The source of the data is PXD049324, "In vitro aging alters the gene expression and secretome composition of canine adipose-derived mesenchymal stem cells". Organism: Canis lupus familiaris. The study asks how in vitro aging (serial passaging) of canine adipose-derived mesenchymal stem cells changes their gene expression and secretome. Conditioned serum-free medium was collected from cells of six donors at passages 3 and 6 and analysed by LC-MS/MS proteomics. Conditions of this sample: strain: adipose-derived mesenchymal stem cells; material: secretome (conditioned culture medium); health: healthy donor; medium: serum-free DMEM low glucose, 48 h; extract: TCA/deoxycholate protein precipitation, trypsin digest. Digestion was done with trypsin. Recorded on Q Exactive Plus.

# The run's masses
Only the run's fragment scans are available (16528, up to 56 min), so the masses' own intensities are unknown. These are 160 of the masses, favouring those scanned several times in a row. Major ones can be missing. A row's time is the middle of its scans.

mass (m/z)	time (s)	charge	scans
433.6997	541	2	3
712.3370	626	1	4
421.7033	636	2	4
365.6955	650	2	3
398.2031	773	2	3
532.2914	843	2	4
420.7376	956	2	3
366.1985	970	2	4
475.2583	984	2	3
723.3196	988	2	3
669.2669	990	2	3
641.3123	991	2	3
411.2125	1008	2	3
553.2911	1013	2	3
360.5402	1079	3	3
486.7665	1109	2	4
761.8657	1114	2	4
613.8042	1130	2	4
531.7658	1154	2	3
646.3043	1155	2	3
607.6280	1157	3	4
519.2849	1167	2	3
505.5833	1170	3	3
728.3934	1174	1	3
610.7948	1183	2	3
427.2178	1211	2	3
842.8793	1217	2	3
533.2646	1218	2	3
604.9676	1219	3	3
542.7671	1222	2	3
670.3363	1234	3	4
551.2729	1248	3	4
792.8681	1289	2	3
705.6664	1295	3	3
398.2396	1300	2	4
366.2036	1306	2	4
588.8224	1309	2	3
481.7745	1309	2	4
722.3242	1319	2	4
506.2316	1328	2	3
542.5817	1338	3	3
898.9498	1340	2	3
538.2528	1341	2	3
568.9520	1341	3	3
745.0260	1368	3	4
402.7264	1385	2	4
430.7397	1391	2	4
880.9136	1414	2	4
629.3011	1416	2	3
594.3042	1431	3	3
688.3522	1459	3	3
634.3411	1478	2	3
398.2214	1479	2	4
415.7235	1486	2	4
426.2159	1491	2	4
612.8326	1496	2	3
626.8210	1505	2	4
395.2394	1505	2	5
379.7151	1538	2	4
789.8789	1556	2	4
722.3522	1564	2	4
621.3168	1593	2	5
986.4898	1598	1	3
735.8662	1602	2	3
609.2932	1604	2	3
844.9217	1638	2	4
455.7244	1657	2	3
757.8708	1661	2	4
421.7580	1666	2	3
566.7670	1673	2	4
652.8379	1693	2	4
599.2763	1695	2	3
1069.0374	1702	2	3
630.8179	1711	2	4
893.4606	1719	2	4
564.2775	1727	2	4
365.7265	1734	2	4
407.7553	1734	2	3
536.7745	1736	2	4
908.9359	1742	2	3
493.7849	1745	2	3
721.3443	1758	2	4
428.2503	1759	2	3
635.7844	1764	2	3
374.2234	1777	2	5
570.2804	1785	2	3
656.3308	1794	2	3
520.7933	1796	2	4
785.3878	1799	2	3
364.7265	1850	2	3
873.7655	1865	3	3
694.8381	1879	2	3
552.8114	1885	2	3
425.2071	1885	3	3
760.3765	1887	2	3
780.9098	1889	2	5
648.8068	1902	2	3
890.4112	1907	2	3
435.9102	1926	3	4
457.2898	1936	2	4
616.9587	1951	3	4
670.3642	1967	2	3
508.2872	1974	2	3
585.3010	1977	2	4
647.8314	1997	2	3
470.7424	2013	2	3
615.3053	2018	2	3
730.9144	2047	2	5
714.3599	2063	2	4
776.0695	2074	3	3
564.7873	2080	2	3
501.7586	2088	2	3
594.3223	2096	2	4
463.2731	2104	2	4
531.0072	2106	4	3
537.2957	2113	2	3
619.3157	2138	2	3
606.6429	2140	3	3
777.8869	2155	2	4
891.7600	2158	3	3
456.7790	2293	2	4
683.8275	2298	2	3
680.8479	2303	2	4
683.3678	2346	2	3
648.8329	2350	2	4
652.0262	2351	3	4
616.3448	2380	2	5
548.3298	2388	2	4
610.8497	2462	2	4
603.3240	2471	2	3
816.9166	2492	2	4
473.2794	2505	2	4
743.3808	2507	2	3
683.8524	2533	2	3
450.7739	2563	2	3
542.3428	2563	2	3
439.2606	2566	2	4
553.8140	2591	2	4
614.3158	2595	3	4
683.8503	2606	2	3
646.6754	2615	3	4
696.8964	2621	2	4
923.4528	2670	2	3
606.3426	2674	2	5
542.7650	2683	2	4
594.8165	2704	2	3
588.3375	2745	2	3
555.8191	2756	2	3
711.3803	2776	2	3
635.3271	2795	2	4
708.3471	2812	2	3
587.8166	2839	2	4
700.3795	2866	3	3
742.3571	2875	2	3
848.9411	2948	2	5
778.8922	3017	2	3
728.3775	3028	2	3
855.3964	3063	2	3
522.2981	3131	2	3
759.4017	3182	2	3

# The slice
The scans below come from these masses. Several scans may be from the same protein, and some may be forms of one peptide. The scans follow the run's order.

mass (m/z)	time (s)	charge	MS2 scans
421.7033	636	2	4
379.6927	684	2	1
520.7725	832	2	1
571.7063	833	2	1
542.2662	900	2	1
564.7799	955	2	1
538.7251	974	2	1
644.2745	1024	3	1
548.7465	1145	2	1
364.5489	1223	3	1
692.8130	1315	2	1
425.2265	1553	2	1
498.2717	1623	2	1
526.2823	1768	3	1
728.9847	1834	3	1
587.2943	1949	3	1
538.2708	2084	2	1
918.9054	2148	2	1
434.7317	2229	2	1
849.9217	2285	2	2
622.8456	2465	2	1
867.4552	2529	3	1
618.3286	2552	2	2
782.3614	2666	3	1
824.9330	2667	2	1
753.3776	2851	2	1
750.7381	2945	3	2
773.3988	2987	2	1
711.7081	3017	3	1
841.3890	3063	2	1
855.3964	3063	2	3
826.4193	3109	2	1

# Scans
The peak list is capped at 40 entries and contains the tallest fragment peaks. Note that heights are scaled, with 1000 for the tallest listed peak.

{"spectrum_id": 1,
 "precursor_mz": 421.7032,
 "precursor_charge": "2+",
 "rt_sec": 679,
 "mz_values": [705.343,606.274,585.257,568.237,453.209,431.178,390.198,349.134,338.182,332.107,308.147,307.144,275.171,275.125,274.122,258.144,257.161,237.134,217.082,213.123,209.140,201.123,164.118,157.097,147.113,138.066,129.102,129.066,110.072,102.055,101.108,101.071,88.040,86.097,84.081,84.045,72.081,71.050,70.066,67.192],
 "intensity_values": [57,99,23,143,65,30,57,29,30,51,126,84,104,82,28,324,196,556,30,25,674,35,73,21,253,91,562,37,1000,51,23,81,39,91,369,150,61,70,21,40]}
Call: HVTDDQK (prob. 99%)
Identified fragments:
immonium V 72.08
immonium Q-NH3 84.05
immonium K-NH3 84.08
immonium D 88.04
immonium Q 101.07
immonium K 101.11
immonium H 110.07
y1-H2O 129.10
y1 147.11
internal VT 201.12
a2 209.14
internal TD 217.08
b2 237.13
y2-H2O 257.16
y2-NH3 258.14
y2 275.17
internal TDD 332.11
b3 338.18
y3 390.20
internal VTDD 431.18
b4 453.21
b5 568.24
y5 606.27
y6 705.34

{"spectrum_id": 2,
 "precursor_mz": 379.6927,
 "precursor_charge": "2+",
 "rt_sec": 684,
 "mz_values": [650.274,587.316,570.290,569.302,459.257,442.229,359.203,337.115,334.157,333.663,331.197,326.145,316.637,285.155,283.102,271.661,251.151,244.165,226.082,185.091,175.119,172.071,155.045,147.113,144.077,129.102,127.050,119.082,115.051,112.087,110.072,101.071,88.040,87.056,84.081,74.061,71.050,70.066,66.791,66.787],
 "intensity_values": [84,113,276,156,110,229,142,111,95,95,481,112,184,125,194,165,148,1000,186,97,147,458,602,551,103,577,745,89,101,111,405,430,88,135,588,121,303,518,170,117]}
Call: GNQQSPK (prob. 99%)
Identified fragments:
immonium P 70.07
immonium K-NH3 84.08
immonium N 87.06
immonium Q 101.07
y1-H2O 129.10
a2 144.08
y1 147.11
b2-NH3 155.05
b2 172.07
internal SP 185.09
y2 244.17
b3-NH3 283.10
y5-H2O^2 285.16
y3 331.20
y4-NH3 442.23
y4 459.26
y5-H2O 569.30
y5-NH3 570.29
y5 587.32

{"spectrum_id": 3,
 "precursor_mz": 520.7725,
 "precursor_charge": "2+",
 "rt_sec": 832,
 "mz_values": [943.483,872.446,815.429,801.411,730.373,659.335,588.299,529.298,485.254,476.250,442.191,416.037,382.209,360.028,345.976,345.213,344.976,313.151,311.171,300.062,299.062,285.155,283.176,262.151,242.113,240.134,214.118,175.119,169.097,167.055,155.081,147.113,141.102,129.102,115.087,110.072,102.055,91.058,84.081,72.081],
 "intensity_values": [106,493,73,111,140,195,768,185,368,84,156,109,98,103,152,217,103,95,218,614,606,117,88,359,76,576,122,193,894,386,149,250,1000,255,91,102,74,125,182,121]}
Call: APGGQTPSPTK (prob. 98%)
Identified fragments:
immonium K-NH3 84.08
y1-H2O 129.10
a2 141.10
y1 147.11
b2 169.10
y3 345.21
y10-H2O^2 476.25
y10^2 485.25
y5 529.30
y8 815.43
y9 872.45
Apparently also in the isolation window: PAAAAAPGSAEK, charge 2, m/z 520.77; its peaks: b3 240.13, b4 311.17, b5 382.21, y6 588.30, y7 659.34, y8 730.37, y9 801.41, y11 943.48

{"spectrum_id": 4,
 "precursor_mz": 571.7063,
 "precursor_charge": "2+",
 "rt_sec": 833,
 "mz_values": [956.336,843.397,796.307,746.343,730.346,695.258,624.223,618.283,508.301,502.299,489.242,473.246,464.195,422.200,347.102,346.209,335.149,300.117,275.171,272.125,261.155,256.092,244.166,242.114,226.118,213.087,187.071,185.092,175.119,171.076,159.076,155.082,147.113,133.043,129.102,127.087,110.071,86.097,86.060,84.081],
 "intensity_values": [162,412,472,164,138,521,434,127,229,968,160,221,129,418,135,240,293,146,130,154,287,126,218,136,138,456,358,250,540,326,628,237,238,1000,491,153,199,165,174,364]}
Call: DAC[+57.0215]TAC[+57.0215]EC[+57.0215]R (prob. 99%)
Identified fragments:
immonium C(cam) 133.04
a2 159.08
y1 175.12
b2 187.07
y2 335.15
b3 347.10
y3 464.20
y4 624.22
y5 695.26
y6 796.31
y7 956.34

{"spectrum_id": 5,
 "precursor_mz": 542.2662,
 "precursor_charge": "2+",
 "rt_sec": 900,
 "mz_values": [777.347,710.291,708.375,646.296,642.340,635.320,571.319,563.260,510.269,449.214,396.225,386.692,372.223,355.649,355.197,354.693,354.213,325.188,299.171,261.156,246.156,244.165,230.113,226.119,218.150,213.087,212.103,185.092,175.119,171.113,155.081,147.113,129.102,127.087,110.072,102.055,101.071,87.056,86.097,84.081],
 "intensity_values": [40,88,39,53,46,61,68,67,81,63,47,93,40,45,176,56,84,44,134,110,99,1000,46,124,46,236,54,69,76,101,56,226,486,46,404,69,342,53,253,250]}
Call: [+26.0157]-EGVHGGM[+15.9949]INK (prob. 85%)
Identified fragments:
immonium K-NH3 84.08
immonium L/I 86.10
immonium N 87.06
immonium E 102.06
immonium H 110.07
y1-H2O 129.10
y1 147.11
a2 185.09
b2 213.09
y2 261.16
y7-CH4SO^2 354.69
b7^2 355.65
y7^2 386.69
b4 449.21
precursor-CH4SO^2 510.27
b6 563.26
y6-CH4SO 571.32
y6 635.32
b7-CH4SO 646.30
y7-CH4SO 708.38
b7 710.29

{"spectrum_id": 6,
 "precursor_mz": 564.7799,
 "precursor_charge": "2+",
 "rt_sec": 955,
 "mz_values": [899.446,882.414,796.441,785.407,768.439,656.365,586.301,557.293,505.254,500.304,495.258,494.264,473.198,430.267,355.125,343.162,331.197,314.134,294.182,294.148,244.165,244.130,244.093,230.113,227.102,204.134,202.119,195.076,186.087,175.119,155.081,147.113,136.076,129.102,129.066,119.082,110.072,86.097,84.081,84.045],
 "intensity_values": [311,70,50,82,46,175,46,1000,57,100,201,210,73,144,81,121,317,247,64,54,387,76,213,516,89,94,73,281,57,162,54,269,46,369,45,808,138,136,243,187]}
Call: TQNEVPESPK (prob. 99%)
Identified fragments:
immonium E-H2O 84.05
immonium K-NH3 84.08
y1-H2O 129.10
y1 147.11
a2 202.12
internal PE 227.10
b2 230.11
internal NE 244.09
y2 244.17
internal PES 314.13
y3 331.20
internal NEV 343.16
b4 473.20
y9-H2O^2 505.25
y5 557.29
y6 656.37
y7 785.41
y8-NH3 882.41
y8 899.45

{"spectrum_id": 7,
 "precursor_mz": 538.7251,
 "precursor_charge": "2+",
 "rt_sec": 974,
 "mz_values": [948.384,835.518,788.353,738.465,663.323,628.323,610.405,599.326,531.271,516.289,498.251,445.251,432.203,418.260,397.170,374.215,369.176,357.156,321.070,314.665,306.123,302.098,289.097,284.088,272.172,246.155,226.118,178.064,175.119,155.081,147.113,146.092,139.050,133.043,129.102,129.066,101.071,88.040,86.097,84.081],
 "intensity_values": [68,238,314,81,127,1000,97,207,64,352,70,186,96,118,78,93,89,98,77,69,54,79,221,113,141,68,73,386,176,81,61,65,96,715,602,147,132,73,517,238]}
Call: GAC[+57.0215]C[+57.0215]PVC[+57.0215]PR (prob. 99%)
Identified fragments:
a2 101.07
b2 129.07
immonium C(cam) 133.04
y1 175.12
y2 272.17
b3 289.10
y5^2 314.67
internal C[+57.0215]PV 357.16
y3 432.20
y4 531.27
y5 628.32
y6 788.35
y7 948.38
Apparently also in the isolation window: EGDLM[+15.9949]AAQAR, charge 2, m/z 539.25; its peaks: y2 246.16, b3 302.10, y3 374.22, y4 445.25, y5 516.29, y6 663.32

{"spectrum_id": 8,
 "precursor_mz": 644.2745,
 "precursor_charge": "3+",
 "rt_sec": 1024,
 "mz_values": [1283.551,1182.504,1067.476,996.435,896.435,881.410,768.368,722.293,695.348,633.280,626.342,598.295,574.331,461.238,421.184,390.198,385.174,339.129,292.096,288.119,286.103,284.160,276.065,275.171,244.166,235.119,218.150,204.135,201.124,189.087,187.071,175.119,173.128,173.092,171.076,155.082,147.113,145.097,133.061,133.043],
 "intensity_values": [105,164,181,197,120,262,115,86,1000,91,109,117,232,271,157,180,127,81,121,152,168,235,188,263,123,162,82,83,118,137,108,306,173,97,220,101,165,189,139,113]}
Call: LSTADC[+57.0215]TDADGEPHAN[+0.9840]GAK (prob. 99%)
Identified fragments:
immonium C(cam) 133.04
internal TA-CO 145.10
y1 147.11
internal TA-H2O 155.08
internal ST-H2O 171.08
internal TA 173.09
a2 173.13
internal AD 187.07
internal ST 189.09
b2 201.12
y2 218.15
internal PH 235.12
y3 275.17
internal DC[+57.0215] 276.07
b3-H2O 284.16
internal TAD 288.12
y4 390.20
internal GEPH 421.18
y5 461.24
y6 598.30
y13-H2O^2 633.28
y7 695.35
y14^2 722.29
y9 881.41
y10 996.44
y11 1067.48
y12 1182.50
y13 1283.55

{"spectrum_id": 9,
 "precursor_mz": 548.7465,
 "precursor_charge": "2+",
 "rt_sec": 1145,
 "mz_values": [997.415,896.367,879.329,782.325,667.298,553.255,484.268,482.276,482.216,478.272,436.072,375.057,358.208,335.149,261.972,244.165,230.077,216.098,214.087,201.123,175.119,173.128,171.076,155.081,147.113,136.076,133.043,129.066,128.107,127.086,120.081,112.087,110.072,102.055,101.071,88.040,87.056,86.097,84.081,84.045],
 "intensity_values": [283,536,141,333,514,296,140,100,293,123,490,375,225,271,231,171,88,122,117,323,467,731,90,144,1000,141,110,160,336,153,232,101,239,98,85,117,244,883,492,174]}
Call: VTNDNAFC[+57.0215]R (prob. 99%)
Identified fragments:
immonium N 87.06
immonium D 88.04
immonium R-NH3 112.09
immonium F 120.08
immonium C(cam) 133.04
a2 173.13
y1 175.12
b2 201.12
y2 335.15
y3 482.22
y4 553.26
y5 667.30
y6 782.33
y7 896.37
y8 997.42

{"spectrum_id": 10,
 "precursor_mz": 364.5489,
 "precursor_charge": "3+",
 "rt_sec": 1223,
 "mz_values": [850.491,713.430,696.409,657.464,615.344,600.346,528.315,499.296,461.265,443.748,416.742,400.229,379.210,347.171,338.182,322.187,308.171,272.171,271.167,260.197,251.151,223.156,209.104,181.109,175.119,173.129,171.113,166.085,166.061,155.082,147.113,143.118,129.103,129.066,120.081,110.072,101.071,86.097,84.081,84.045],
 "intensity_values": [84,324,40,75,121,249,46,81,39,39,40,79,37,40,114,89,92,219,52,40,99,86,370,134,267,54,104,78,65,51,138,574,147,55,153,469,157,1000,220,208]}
Call: AVAHLTVQPR (prob. 99%)
Identified fragments:
immonium Q-NH3 84.05
immonium L/I 86.10
immonium Q 101.07
immonium H 110.07
a2 143.12
b2 171.11
y1 175.12
internal AH-CO 181.11
internal AH 209.10
internal HL-CO 223.16
internal HL 251.15
y2 272.17
internal VAH 308.17
internal AHL 322.19
b4 379.21
y3 400.23
y7-H2O^2 416.74
y8^2 461.27
y4 499.30
y5 600.35
y6-NH3 696.41
y6 713.43
y7 850.49

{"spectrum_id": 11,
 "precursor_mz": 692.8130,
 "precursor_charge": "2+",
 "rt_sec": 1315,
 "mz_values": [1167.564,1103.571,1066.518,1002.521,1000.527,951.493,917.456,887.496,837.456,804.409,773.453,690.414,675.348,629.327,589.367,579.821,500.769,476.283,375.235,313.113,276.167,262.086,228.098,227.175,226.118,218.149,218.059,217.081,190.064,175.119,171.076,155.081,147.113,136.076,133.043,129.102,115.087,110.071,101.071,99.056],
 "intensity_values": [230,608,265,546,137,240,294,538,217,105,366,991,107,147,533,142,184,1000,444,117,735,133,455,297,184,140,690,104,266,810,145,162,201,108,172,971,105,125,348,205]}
Call: GC[+57.0215]TDNM[+15.9949]TLTVTR (prob. 99%)
Identified fragments:
immonium C(cam) 133.04
y1 175.12
a2 190.06
internal TD 217.08
b2 218.06
internal C[+57.0215]T 262.09
y2 276.17
y3 375.24
y4 476.28
y5 589.37
y6 690.41
y7-CH4SO 773.45
y7 837.46
y8-CH4SO 887.50
y8 951.49
y9-CH4SO 1002.52
y9 1066.52
y10-CH4SO 1103.57
y10 1167.56

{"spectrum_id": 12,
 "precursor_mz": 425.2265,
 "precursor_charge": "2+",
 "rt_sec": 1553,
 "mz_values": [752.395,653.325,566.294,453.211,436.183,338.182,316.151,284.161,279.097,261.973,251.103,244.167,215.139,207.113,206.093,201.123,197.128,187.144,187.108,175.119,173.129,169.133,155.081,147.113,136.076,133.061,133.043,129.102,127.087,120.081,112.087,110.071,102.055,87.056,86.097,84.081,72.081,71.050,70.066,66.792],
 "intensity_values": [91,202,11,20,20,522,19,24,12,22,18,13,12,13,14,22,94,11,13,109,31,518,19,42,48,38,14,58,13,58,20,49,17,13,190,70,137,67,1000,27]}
Call: PVSIDYR (prob. 99%)
Identified fragments:
immonium P 70.07
immonium V 72.08
immonium L/I 86.10
immonium R-NH3 112.09
immonium Y 136.08
a2 169.13
internal SI-CO 173.13
y1 175.12
internal VS 187.11
b2 197.13
internal SI 201.12
internal DY-CO 251.10
internal DY 279.10
b3 284.16
internal SID 316.15
y2 338.18
y3-NH3 436.18
y3 453.21
y4 566.29
y5 653.33
y6 752.40

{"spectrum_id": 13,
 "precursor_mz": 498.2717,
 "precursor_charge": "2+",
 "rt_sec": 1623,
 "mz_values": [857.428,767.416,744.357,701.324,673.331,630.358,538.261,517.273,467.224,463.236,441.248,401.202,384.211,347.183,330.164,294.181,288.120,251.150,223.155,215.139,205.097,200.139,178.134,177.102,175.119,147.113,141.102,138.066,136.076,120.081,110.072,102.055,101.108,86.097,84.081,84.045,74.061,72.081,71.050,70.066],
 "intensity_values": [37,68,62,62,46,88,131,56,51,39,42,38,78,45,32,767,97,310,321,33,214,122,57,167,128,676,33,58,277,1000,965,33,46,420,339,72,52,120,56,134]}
Call: none found

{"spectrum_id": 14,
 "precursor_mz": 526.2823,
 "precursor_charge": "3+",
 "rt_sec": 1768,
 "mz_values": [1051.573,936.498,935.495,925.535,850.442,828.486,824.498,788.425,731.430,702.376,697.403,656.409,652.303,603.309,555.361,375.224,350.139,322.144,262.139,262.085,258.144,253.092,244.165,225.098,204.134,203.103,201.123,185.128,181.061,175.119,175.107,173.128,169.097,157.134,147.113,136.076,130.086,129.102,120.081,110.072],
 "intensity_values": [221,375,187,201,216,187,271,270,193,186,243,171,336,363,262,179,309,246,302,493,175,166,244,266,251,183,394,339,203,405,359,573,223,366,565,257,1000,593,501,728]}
Call: ALDHSQPPSGLVIDK (prob. 99%)
Identified fragments:
immonium H 110.07
y1-H2O 129.10
y1-NH3 130.09
y1 147.11
a2 157.13
b2 185.13
internal SGL 258.14
y2 262.14
y3 375.22
b6 652.30
y7 731.43
y8 828.49
y9 925.54

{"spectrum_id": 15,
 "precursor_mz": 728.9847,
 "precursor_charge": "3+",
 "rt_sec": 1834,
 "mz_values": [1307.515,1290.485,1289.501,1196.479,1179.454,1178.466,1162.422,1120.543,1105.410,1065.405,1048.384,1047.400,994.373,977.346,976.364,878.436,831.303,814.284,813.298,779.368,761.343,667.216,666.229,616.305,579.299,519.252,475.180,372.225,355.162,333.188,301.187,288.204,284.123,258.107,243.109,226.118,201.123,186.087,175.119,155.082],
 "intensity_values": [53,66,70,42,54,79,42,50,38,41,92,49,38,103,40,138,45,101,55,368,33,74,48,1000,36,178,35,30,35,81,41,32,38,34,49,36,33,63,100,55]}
Call: QEEC[+57.0215]HFYAGGQVYPGEASR (prob. 99%)
Identified fragments:
internal PG 155.08
y1 175.12
internal GQ 186.09
internal GGQ 243.11
b2 258.11
internal PGE 284.12
y3 333.19
internal PGEA 355.16
y5 519.25
y6 616.31
b5-H2O 666.23
b5-NH3 667.22
y7 779.37
b6-H2O 813.30
b6-NH3 814.28
b6 831.30
y8 878.44
b7-H2O 976.36
b7-NH3 977.35
b7 994.37
b8-H2O 1047.40
b8-NH3 1048.38
b8 1065.41
b9-NH3 1105.41
y11 1120.54
b10-NH3 1162.42
b10 1179.45
b11-H2O 1289.50
b11-NH3 1290.49
b11 1307.52

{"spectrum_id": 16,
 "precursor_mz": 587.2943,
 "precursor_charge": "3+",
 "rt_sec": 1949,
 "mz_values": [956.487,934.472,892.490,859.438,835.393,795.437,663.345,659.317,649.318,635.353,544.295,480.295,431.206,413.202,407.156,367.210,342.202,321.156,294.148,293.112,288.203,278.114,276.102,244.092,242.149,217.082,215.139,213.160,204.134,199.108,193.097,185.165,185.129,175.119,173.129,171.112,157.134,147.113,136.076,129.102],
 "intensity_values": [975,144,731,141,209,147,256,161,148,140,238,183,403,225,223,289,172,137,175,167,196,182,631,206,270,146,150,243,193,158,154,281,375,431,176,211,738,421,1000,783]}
Call: LAGGYENVPTVDIHM[+15.9949]K (prob. 99%)
Identified fragments:
y1-H2O 129.10
immonium Y 136.08
y1 147.11
a2 157.13
internal PT-CO 171.11
b2 185.13
internal PT 199.11
b3 242.15
internal EN 244.09
internal GGY 278.11
internal YE 293.11
y2 294.15
y5-H2O^2 321.16
y3-CH4SO 367.21
internal YEN 407.16
internal PTVD 413.20
y3 431.21
y4-CH4SO 480.30
y4 544.30
y5 659.32
internal PTVDIH 663.35
y7-CH4SO 795.44
y7 859.44
y8-CH4SO 892.49
y8 956.49

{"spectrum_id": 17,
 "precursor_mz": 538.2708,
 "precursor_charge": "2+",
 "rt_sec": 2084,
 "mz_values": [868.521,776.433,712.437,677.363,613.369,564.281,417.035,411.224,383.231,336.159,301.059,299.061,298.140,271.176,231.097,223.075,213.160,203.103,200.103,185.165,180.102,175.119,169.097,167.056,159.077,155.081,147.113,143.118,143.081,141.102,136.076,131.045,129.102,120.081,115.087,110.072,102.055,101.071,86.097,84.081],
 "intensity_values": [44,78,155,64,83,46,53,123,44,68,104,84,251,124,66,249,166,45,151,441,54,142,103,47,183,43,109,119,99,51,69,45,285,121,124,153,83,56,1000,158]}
Call: LVTEPAEIM[+15.9949]G (prob. 90%)
Identified fragments:
immonium L/I 86.10
immonium E 102.06
y2-CH4SO 159.08
a2 185.17
b2 213.16
y2 223.08
internal EPA 298.14
y3 336.16
internal PAEI 411.22

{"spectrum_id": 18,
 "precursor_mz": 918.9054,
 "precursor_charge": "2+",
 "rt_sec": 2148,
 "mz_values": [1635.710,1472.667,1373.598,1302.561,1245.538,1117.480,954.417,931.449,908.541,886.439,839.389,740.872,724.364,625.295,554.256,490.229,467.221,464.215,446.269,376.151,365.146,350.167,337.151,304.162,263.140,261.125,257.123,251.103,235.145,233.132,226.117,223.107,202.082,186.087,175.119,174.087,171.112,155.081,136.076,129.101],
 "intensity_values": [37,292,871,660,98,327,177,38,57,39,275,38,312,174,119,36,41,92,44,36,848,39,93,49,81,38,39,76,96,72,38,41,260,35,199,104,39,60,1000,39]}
Call: NSYVAGQYDDVASYER (prob. 99%)
Identified fragments:
immonium Y 136.08
internal VA 171.11
a2 174.09
y1 175.12
internal GQ 186.09
b2 202.08
internal SY-CO 223.11
internal YV-CO 235.15
internal SY 251.10
internal AGQ 257.12
internal YV 263.14
y2 304.16
a3 337.15
b3 365.15
b4 464.22
y3 467.22
y4 554.26
y5 625.30
y6 724.36
y7 839.39
y8 954.42
y9 1117.48
y10 1245.54
y11 1302.56
y12 1373.60
y13 1472.67

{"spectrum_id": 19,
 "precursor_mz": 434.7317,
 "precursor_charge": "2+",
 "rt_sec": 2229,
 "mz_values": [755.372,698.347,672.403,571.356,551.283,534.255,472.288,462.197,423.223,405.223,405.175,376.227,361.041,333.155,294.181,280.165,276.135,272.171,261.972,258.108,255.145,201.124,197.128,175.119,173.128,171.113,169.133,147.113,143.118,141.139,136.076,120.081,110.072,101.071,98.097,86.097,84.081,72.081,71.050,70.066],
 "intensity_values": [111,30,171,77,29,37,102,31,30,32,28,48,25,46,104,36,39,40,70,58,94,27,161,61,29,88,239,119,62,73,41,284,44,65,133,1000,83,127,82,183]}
Call: LGFQEFK (prob. 99%)
Identified fragments:
immonium K-NH3 84.08
immonium L/I 86.10
immonium Q 101.07
immonium F 120.08
a2 143.12
y1 147.11
b2 171.11
internal QE 258.11
internal FQ 276.14
y2 294.18
internal GFQ 333.16
internal FQE 405.18
y3 423.22
internal GFQE 462.20
y4-NH3 534.26
y4 551.28
y5 698.35
y6 755.37

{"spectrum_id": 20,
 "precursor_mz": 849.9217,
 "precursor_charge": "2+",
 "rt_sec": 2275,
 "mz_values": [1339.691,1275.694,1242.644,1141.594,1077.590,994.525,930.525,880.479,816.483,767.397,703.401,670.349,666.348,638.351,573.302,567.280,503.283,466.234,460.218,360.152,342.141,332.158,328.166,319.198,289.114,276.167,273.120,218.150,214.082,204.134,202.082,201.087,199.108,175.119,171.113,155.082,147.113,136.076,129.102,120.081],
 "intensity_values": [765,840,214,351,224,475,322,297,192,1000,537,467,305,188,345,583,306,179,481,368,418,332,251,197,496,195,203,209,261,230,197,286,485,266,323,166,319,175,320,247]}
Call: SSGGAPTFNITVTM[+15.9949]TAK (prob. 99%)
Identified fragments:
immonium F 120.08
y1-H2O 129.10
y1 147.11
internal PT-CO 171.11
internal PT 199.11
internal SGG 202.08
b3-H2O 214.08
y2 218.15
internal SGGA 273.12
b4 289.11
y3 319.20
a5 332.16
b5-H2O 342.14
b5 360.15
internal PTFN 460.22
y4 466.23
y5-CH4SO 503.28
y5 567.28
internal PTFNI 573.30
y12-CH4SO^2 638.35
y6 666.35
y12^2 670.35
y7-CH4SO 703.40
y7 767.40
y8-CH4SO 816.48
y8 880.48
y9-CH4SO 930.53
y9 994.53
y10-CH4SO 1077.59
y10 1141.59
y11 1242.64
y12-CH4SO 1275.69
y12 1339.69

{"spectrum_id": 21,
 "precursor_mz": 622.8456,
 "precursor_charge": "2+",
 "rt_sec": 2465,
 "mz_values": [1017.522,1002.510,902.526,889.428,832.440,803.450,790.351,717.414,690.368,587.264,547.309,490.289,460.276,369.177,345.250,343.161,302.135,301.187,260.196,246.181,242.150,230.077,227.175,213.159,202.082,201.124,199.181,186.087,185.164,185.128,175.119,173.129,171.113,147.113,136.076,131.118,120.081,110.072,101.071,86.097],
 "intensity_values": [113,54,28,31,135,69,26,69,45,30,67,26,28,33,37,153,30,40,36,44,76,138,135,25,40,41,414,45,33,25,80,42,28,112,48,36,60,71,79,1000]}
Call: NDLVIAETELK (prob. 90%)
Identified fragments:
immonium L/I 86.10
y1 147.11
internal IA 185.13
internal LV-CO 185.16
a2 202.08
internal LV 213.16
b2 230.08
y2 260.20
internal AET 302.14
b3 343.16
y4 490.29
y6 690.37
y7 803.45
y8 902.53

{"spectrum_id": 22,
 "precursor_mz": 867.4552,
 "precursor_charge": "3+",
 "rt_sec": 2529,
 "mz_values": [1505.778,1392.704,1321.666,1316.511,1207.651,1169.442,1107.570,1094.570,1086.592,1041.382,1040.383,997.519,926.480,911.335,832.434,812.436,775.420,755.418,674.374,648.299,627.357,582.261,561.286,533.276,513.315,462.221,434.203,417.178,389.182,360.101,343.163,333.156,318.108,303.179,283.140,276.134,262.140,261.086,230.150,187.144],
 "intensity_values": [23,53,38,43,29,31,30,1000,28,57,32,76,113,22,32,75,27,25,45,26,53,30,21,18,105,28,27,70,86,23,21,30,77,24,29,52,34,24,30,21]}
Call: TKTETITGFQVDAIPANGQNPIQR picked at isotope +1 (prob. 99%)
Identified fragments:
b2 230.15
internal FQ 276.13
internal PAN 283.14
y2 303.18
internal GFQ 333.16
internal QVD 343.16
internal TGFQ 434.20
y4 513.32
b5 561.29
internal PANGQN 582.26
y5 627.36
b6 674.37
y6 755.42
b7 775.42
y7 812.44
b8 832.43
y8 926.48
y9 997.52
y10 1094.57
b10 1107.57
y11 1207.65
b12 1321.67
b13 1392.70
b14 1505.78

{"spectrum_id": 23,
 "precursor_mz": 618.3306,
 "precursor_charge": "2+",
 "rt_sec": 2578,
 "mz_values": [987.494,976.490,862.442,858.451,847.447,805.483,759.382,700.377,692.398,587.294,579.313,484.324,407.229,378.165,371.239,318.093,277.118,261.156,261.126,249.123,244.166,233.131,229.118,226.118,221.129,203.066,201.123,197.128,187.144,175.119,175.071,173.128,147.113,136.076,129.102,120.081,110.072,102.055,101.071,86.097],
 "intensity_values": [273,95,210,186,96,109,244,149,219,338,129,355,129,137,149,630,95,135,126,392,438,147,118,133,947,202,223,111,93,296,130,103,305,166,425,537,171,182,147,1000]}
Call: SDDLLIATYPK (prob. 99%)
Identified fragments:
immonium L/I 86.10
y1-H2O 129.10
immonium Y 136.08
y1 147.11
a2 175.07
b2 203.07
y2 244.17
b3 318.09
y3 407.23
y5 579.31
y6 692.40
y7 805.48
Apparently also in the isolation window: RAPFDLFENK, charge 2, m/z 618.82; its peaks: y2 261.16, b5 587.29, b6 700.38, b7 847.45, b8 976.49

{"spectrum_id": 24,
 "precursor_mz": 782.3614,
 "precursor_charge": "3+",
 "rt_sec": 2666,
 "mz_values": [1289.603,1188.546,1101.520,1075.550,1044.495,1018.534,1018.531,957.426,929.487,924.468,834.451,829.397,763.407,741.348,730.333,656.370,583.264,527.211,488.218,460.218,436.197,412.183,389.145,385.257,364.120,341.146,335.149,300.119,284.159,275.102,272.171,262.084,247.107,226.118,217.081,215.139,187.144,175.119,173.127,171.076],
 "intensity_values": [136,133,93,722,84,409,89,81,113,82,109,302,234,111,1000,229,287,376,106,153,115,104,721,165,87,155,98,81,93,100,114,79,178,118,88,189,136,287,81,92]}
Call: ITSEPQDADVTSGNTVFFTC[+57.0215]R (prob. 99%)
Identified fragments:
y1 175.12
a2 187.14
b2 215.14
b3-H2O 284.16
y2 335.15
internal PQD 341.15
internal PQDA 412.18
y3 436.20
internal PQDAD 527.21
y4 583.26
y5 730.33
y6 829.40
b9 957.43
y8 1044.50
y9 1101.52
y10 1188.55
y11 1289.60

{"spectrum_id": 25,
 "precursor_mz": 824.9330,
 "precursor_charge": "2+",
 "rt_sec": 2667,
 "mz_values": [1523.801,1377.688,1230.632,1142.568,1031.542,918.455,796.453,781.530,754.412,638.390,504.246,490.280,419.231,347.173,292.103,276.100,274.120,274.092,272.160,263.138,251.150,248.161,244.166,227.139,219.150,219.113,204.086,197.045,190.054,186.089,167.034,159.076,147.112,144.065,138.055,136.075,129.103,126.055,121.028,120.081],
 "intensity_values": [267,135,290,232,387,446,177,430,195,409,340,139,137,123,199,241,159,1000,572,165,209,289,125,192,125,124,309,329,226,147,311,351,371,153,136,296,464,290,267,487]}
Call: SALFAQLNQGEEITK (prob. 99%)
Identified fragments:
immonium F 120.08
y1-H2O 129.10
y1 147.11
b2 159.08
a3 244.17
y2 248.16
b3 272.16
internal FAQ 347.17
b4 419.23
y4 490.28
y8 918.46
y9 1031.54
y11 1230.63
y12 1377.69

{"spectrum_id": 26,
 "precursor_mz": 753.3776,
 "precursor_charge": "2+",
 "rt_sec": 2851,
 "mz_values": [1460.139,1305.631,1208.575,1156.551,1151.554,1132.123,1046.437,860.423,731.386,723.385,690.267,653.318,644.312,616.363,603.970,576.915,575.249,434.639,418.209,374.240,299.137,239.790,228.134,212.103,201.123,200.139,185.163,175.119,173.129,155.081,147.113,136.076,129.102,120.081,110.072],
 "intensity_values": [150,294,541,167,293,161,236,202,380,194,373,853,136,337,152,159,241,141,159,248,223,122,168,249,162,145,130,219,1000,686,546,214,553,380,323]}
Call: SIPGGSFEDLENLK (prob. 99%)
Identified fragments:
immonium F 120.08
y1-H2O 129.10
y1 147.11
internal PG 155.08
a2 173.13
internal NL-CO 200.14
b2 201.12
internal PGG 212.10
internal NL 228.13
internal PGGS 299.14
y3 374.24
y5 616.36
y12-H2O^2 644.31
y12^2 653.32
y6 731.39
y7 860.42
y10 1151.55
y11 1208.58
y12 1305.63

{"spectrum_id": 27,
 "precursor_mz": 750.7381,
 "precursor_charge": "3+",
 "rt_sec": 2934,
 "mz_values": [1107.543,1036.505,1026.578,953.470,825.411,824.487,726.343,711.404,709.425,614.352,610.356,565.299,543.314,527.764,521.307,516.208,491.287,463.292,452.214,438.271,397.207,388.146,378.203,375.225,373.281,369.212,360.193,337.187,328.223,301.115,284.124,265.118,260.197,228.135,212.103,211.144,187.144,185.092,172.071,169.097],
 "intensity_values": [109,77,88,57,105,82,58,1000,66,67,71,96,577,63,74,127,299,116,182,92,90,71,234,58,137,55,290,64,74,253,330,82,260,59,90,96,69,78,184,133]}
Call: NGESQPLVQTAVTTIPAPADLK (prob. 99%)
Identified fragments:
internal PA 169.10
b2 172.07
internal PL 211.14
internal VQ 228.14
y2 260.20
internal PAD 284.12
b3 301.12
internal PAPA 337.19
y3 375.23
b4 388.15
internal PADL 397.21
internal QPLV 438.27
internal PAPAD 452.21
b5 516.21
y5 543.31
internal PAPADL 565.30
internal PLVQTA 610.36
y6 614.35
y7 711.40
b7 726.34
y8 824.49
b8 825.41
b9 953.47
y10 1026.58
b10-H2O 1036.51
b11-H2O 1107.54

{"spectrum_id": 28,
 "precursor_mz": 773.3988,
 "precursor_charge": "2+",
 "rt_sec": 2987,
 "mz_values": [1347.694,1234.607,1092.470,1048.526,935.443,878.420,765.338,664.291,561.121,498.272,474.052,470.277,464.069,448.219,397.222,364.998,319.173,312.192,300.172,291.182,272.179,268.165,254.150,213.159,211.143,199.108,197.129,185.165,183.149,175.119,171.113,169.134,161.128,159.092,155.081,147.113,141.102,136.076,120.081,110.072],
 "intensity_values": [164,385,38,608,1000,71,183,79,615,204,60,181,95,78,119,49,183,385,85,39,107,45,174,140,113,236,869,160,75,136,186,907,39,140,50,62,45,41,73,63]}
Call: TPLWIGLTSEEGSR (prob. 99%)
Identified fragments:
immonium W 159.09
a2 171.11
y1 175.12
internal PL-CO 183.15
b2 199.11
internal PL 211.14
internal LW-CO 272.18
internal LW 300.17
b3 312.19
y3 319.17
internal PLW 397.22
y4 448.22
a4 470.28
b4 498.27
y6 664.29
y7 765.34
y8 878.42
y9 935.44
y10 1048.53
y11 1234.61
y12 1347.69

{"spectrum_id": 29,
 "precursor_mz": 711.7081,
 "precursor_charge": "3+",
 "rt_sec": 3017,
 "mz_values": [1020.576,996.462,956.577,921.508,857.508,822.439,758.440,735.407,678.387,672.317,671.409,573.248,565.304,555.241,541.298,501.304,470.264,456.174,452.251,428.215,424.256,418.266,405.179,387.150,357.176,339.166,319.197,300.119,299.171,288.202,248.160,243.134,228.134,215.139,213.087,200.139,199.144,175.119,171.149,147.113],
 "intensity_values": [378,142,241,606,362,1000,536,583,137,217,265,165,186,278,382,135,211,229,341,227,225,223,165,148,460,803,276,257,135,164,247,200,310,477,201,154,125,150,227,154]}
Call: EINLAPDSSSVVVSGLM[+15.9949]VATK (prob. 99%)
Identified fragments:
y1 147.11
internal VV-CO 171.15
internal VV 199.14
internal IN-CO 200.14
internal PD 213.09
a2 215.14
internal IN 228.13
b2 243.13
y2 248.16
internal NLA 299.17
internal PDS 300.12
y3 319.20
b3-H2O 339.17
b3 357.18
internal PDSS 387.15
internal SGLM[+15.9949] 405.18
y4 418.27
b4-H2O 452.25
b4 470.26
y5-CH4SO 501.30
b5 541.30
y5 565.30
internal PDSSSV 573.25
y7-CH4SO 671.41
y6 678.39
y7 735.41
y8-CH4SO 758.44
y8 822.44
y9-CH4SO 857.51
y9 921.51
y10-CH4SO 956.58
b10-H2O 996.46
y10 1020.58

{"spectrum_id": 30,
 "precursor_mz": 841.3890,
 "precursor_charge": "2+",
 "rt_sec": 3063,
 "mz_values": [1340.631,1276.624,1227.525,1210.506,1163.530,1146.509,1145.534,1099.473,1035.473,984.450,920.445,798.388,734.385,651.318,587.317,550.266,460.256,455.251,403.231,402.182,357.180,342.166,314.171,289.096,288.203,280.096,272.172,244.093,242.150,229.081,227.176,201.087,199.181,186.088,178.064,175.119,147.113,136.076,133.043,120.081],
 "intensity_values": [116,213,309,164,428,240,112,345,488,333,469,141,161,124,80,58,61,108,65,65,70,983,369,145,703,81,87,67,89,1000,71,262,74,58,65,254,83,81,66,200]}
Call: [+26.0157]-DSLLQDGEFTM[+15.9949]DLR (prob. 90%)
Identified fragments:
immonium F 120.08
y1 175.12
internal LL-CO 199.18
a2 201.09
internal LL 227.18
b2 229.08
internal LQ 242.15
internal QD 244.09
y2 288.20
a3 314.17
b3 342.17
internal LQD 357.18
y3 403.23
b4 455.25
y4 550.27
y5-CH4SO 587.32
y5 651.32
y6-CH4SO 734.39
y6 798.39
y8-CH4SO 920.45
y8 984.45
y9-CH4SO 1035.47
y9 1099.47
y10-CH4SO 1163.53
y10-NH3 1210.51
y10 1227.53
y11-CH4SO 1276.62
y11 1340.63

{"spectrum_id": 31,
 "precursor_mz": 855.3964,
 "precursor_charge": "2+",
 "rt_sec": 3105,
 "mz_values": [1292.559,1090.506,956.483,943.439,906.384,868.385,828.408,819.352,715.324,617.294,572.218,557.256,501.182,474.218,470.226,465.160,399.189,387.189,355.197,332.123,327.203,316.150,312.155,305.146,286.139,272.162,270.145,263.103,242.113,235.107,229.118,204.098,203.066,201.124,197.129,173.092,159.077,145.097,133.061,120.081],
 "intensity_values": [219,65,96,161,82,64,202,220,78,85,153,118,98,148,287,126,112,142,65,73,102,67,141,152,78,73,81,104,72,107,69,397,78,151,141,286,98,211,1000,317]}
Call: TGLDSPSGIDFSDITAN (prob. 99%)
Identified fragments:
immonium F 120.08
y1 133.06
internal TA-CO 145.10
b2 159.08
internal TA 173.09
internal LD-CO 201.12
internal DS 203.07
y2 204.10
internal LD 229.12
internal FS 235.11
internal PSG 242.11
internal DF 263.10
b3 272.16
internal GLD 286.14
y3 305.15
internal LDS 316.15
internal PSGI 355.20
b4 387.19
internal DFSD 465.16
internal PSGID 470.23
b5 474.22
internal PSGIDF 617.29
b8 715.32
b9 828.41
b10 943.44
b11 1090.51
b13 1292.56

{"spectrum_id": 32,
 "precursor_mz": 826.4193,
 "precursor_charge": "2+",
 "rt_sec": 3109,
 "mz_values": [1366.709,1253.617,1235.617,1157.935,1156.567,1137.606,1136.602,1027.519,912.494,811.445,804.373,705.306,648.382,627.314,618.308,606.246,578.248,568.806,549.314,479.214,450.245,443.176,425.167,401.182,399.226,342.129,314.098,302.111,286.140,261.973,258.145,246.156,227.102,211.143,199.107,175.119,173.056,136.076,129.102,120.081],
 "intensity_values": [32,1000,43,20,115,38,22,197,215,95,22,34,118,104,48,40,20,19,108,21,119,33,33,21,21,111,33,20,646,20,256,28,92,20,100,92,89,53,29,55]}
Call: DGLLPEDTYVVGFAR (prob. 99%)
Identified fragments:
immonium F 120.08
immonium Y 136.08
b2 173.06
y1 175.12
internal PE-CO 199.11
internal LP 211.14
internal PE 227.10
y2 246.16
a3 258.15
b3 286.14
internal PED 342.13
b4 399.23
internal PEDT 443.18
y4 450.25
internal DTYV 479.21
y5 549.31
y11-H2O^2 618.31
y11^2 627.31
y6 648.38
internal PEDTYV 705.31
y7 811.45
y8 912.49
y9 1027.52
y10 1156.57
y11-H2O 1235.62
y11 1253.62
y12 1366.71

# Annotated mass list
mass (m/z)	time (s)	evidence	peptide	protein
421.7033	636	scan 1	HVTDDQK	Cyclase associated actin cytoskeleton regulatory protein 2 (A0A8C0T7E0)
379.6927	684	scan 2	GNQQSPK	FN1
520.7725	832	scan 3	APGGQTPSPTK	Cyclase associated actin cytoskeleton regulatory protein 2 (A0A8C0T7E0)
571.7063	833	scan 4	DAC[+57.0215]TAC[+57.0215]EC[+57.0215]R	PXDN
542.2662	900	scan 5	[+26.0157]-EGVHGGM[+15.9949]INK	PFN1
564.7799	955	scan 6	TQNEVPESPK	LRR binding FLII interacting protein 1 (A0A8C0T3K9)
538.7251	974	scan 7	GAC[+57.0215]C[+57.0215]PVC[+57.0215]PR	PXDN
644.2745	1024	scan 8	LSTADC[+57.0215]TDADGEPHAN[+0.9840]GAK	PXDN
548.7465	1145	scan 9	VTNDNAFC[+57.0215]R	CCN2
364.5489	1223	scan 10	AVAHLTVQPR	PXDN
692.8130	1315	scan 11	GC[+57.0215]TDNM[+15.9949]TLTVTR	PDZ and LIM domain 1 (A0A8C0RG16)
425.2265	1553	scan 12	PVSIDYR	FN1
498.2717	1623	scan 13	unassigned	-
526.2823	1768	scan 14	ALDHSQPPSGLVIDK	PDZ and LIM domain 1 (A0A8C0RG16)
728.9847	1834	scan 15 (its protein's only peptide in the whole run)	QEEC[+57.0215]HFYAGGQVYPGEASR	PRDX4 (rests on one peptide)
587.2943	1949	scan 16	LAGGYENVPTVDIHM[+15.9949]K	PLOD3
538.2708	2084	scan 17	LVTEPAEIM[+15.9949]G	Cyclase associated actin cytoskeleton regulatory protein 2 (A0A8C0T7E0)
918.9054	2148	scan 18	NSYVAGQYDDVASYER	G6PD
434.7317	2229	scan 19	LGFQEFK	CAPNS1
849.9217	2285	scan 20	SSGGAPTFNITVTM[+15.9949]TAK	PFN1
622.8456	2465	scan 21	NDLVIAETELK	Cyclase associated actin cytoskeleton regulatory protein 2 (A0A8C0T7E0)
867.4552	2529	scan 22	TKTETITGFQVDAIPANGQNPIQR picked at isotope +1	FN1
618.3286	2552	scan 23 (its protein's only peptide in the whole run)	SDDLLIATYPK	SULT1C4 (rests on one peptide)
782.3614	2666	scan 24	ITSEPQDADVTSGNTVFFTC[+57.0215]R	PXDN
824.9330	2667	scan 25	SALFAQLNQGEEITK	Cyclase associated actin cytoskeleton regulatory protein 2 (A0A8C0T7E0)
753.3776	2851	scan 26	SIPGGSFEDLENLK	PXDN
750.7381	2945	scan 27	NGESQPLVQTAVTTIPAPADLK	FN1
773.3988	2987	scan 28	TPLWIGLTSEEGSR	MRC2
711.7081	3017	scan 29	EINLAPDSSSVVVSGLM[+15.9949]VATK	FN1
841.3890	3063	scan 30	[+26.0157]-DSLLQDGEFTM[+15.9949]DLR	PFN1
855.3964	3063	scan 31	TGLDSPSGIDFSDITAN	FN1
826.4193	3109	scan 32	DGLLPEDTYVVGFAR	G6PD

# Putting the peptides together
- Scans 1, 3, 17, 21 and 25: 5 peptides of Cyclase associated actin cytoskeleton regulatory protein 2 (A0A8C0T7E0). These scans cover residues 301-315, 319-325, 334-344, 381-391 and 508-517 of its 517 residues.
- Scans 2, 12, 22, 27, 29 and 31: 6 peptides of Fibronectin (FN1, Q28275). These scans cover residues 1035-1041, 1411-1427, 1574-1580, 1657-1678, 1716-1736 and 1785-1808 of its 2208 residues.
- Scans 4, 7, 8, 10, 24 and 26: 6 peptides of Lactoperoxidase (PXDN, A0A8C0S4L1). These scans cover residues 100-113, 248-268, 513-522, 1410-1428, 1432-1440 and 1464-1472 of its 1479 residues.
- Scans 5, 20 and 30: 3 peptides of Profilin (PFN1, A0A8C0PGH0). These scans cover residues 76-89, 92-108 and 117-126 of its 140 residues.
- Scans 11 and 14: 2 peptides of PDZ and LIM domain 1 (A0A8C0RG16). These scans cover residues 201-212 and 307-321 of its 458 residues.
- Scans 18 and 32: 2 peptides of Glucose-6-phosphate 1-dehydrogenase (G6PD, A0A8I3Q7C5). These scans cover residues 98-112 and 145-160 of its 624 residues.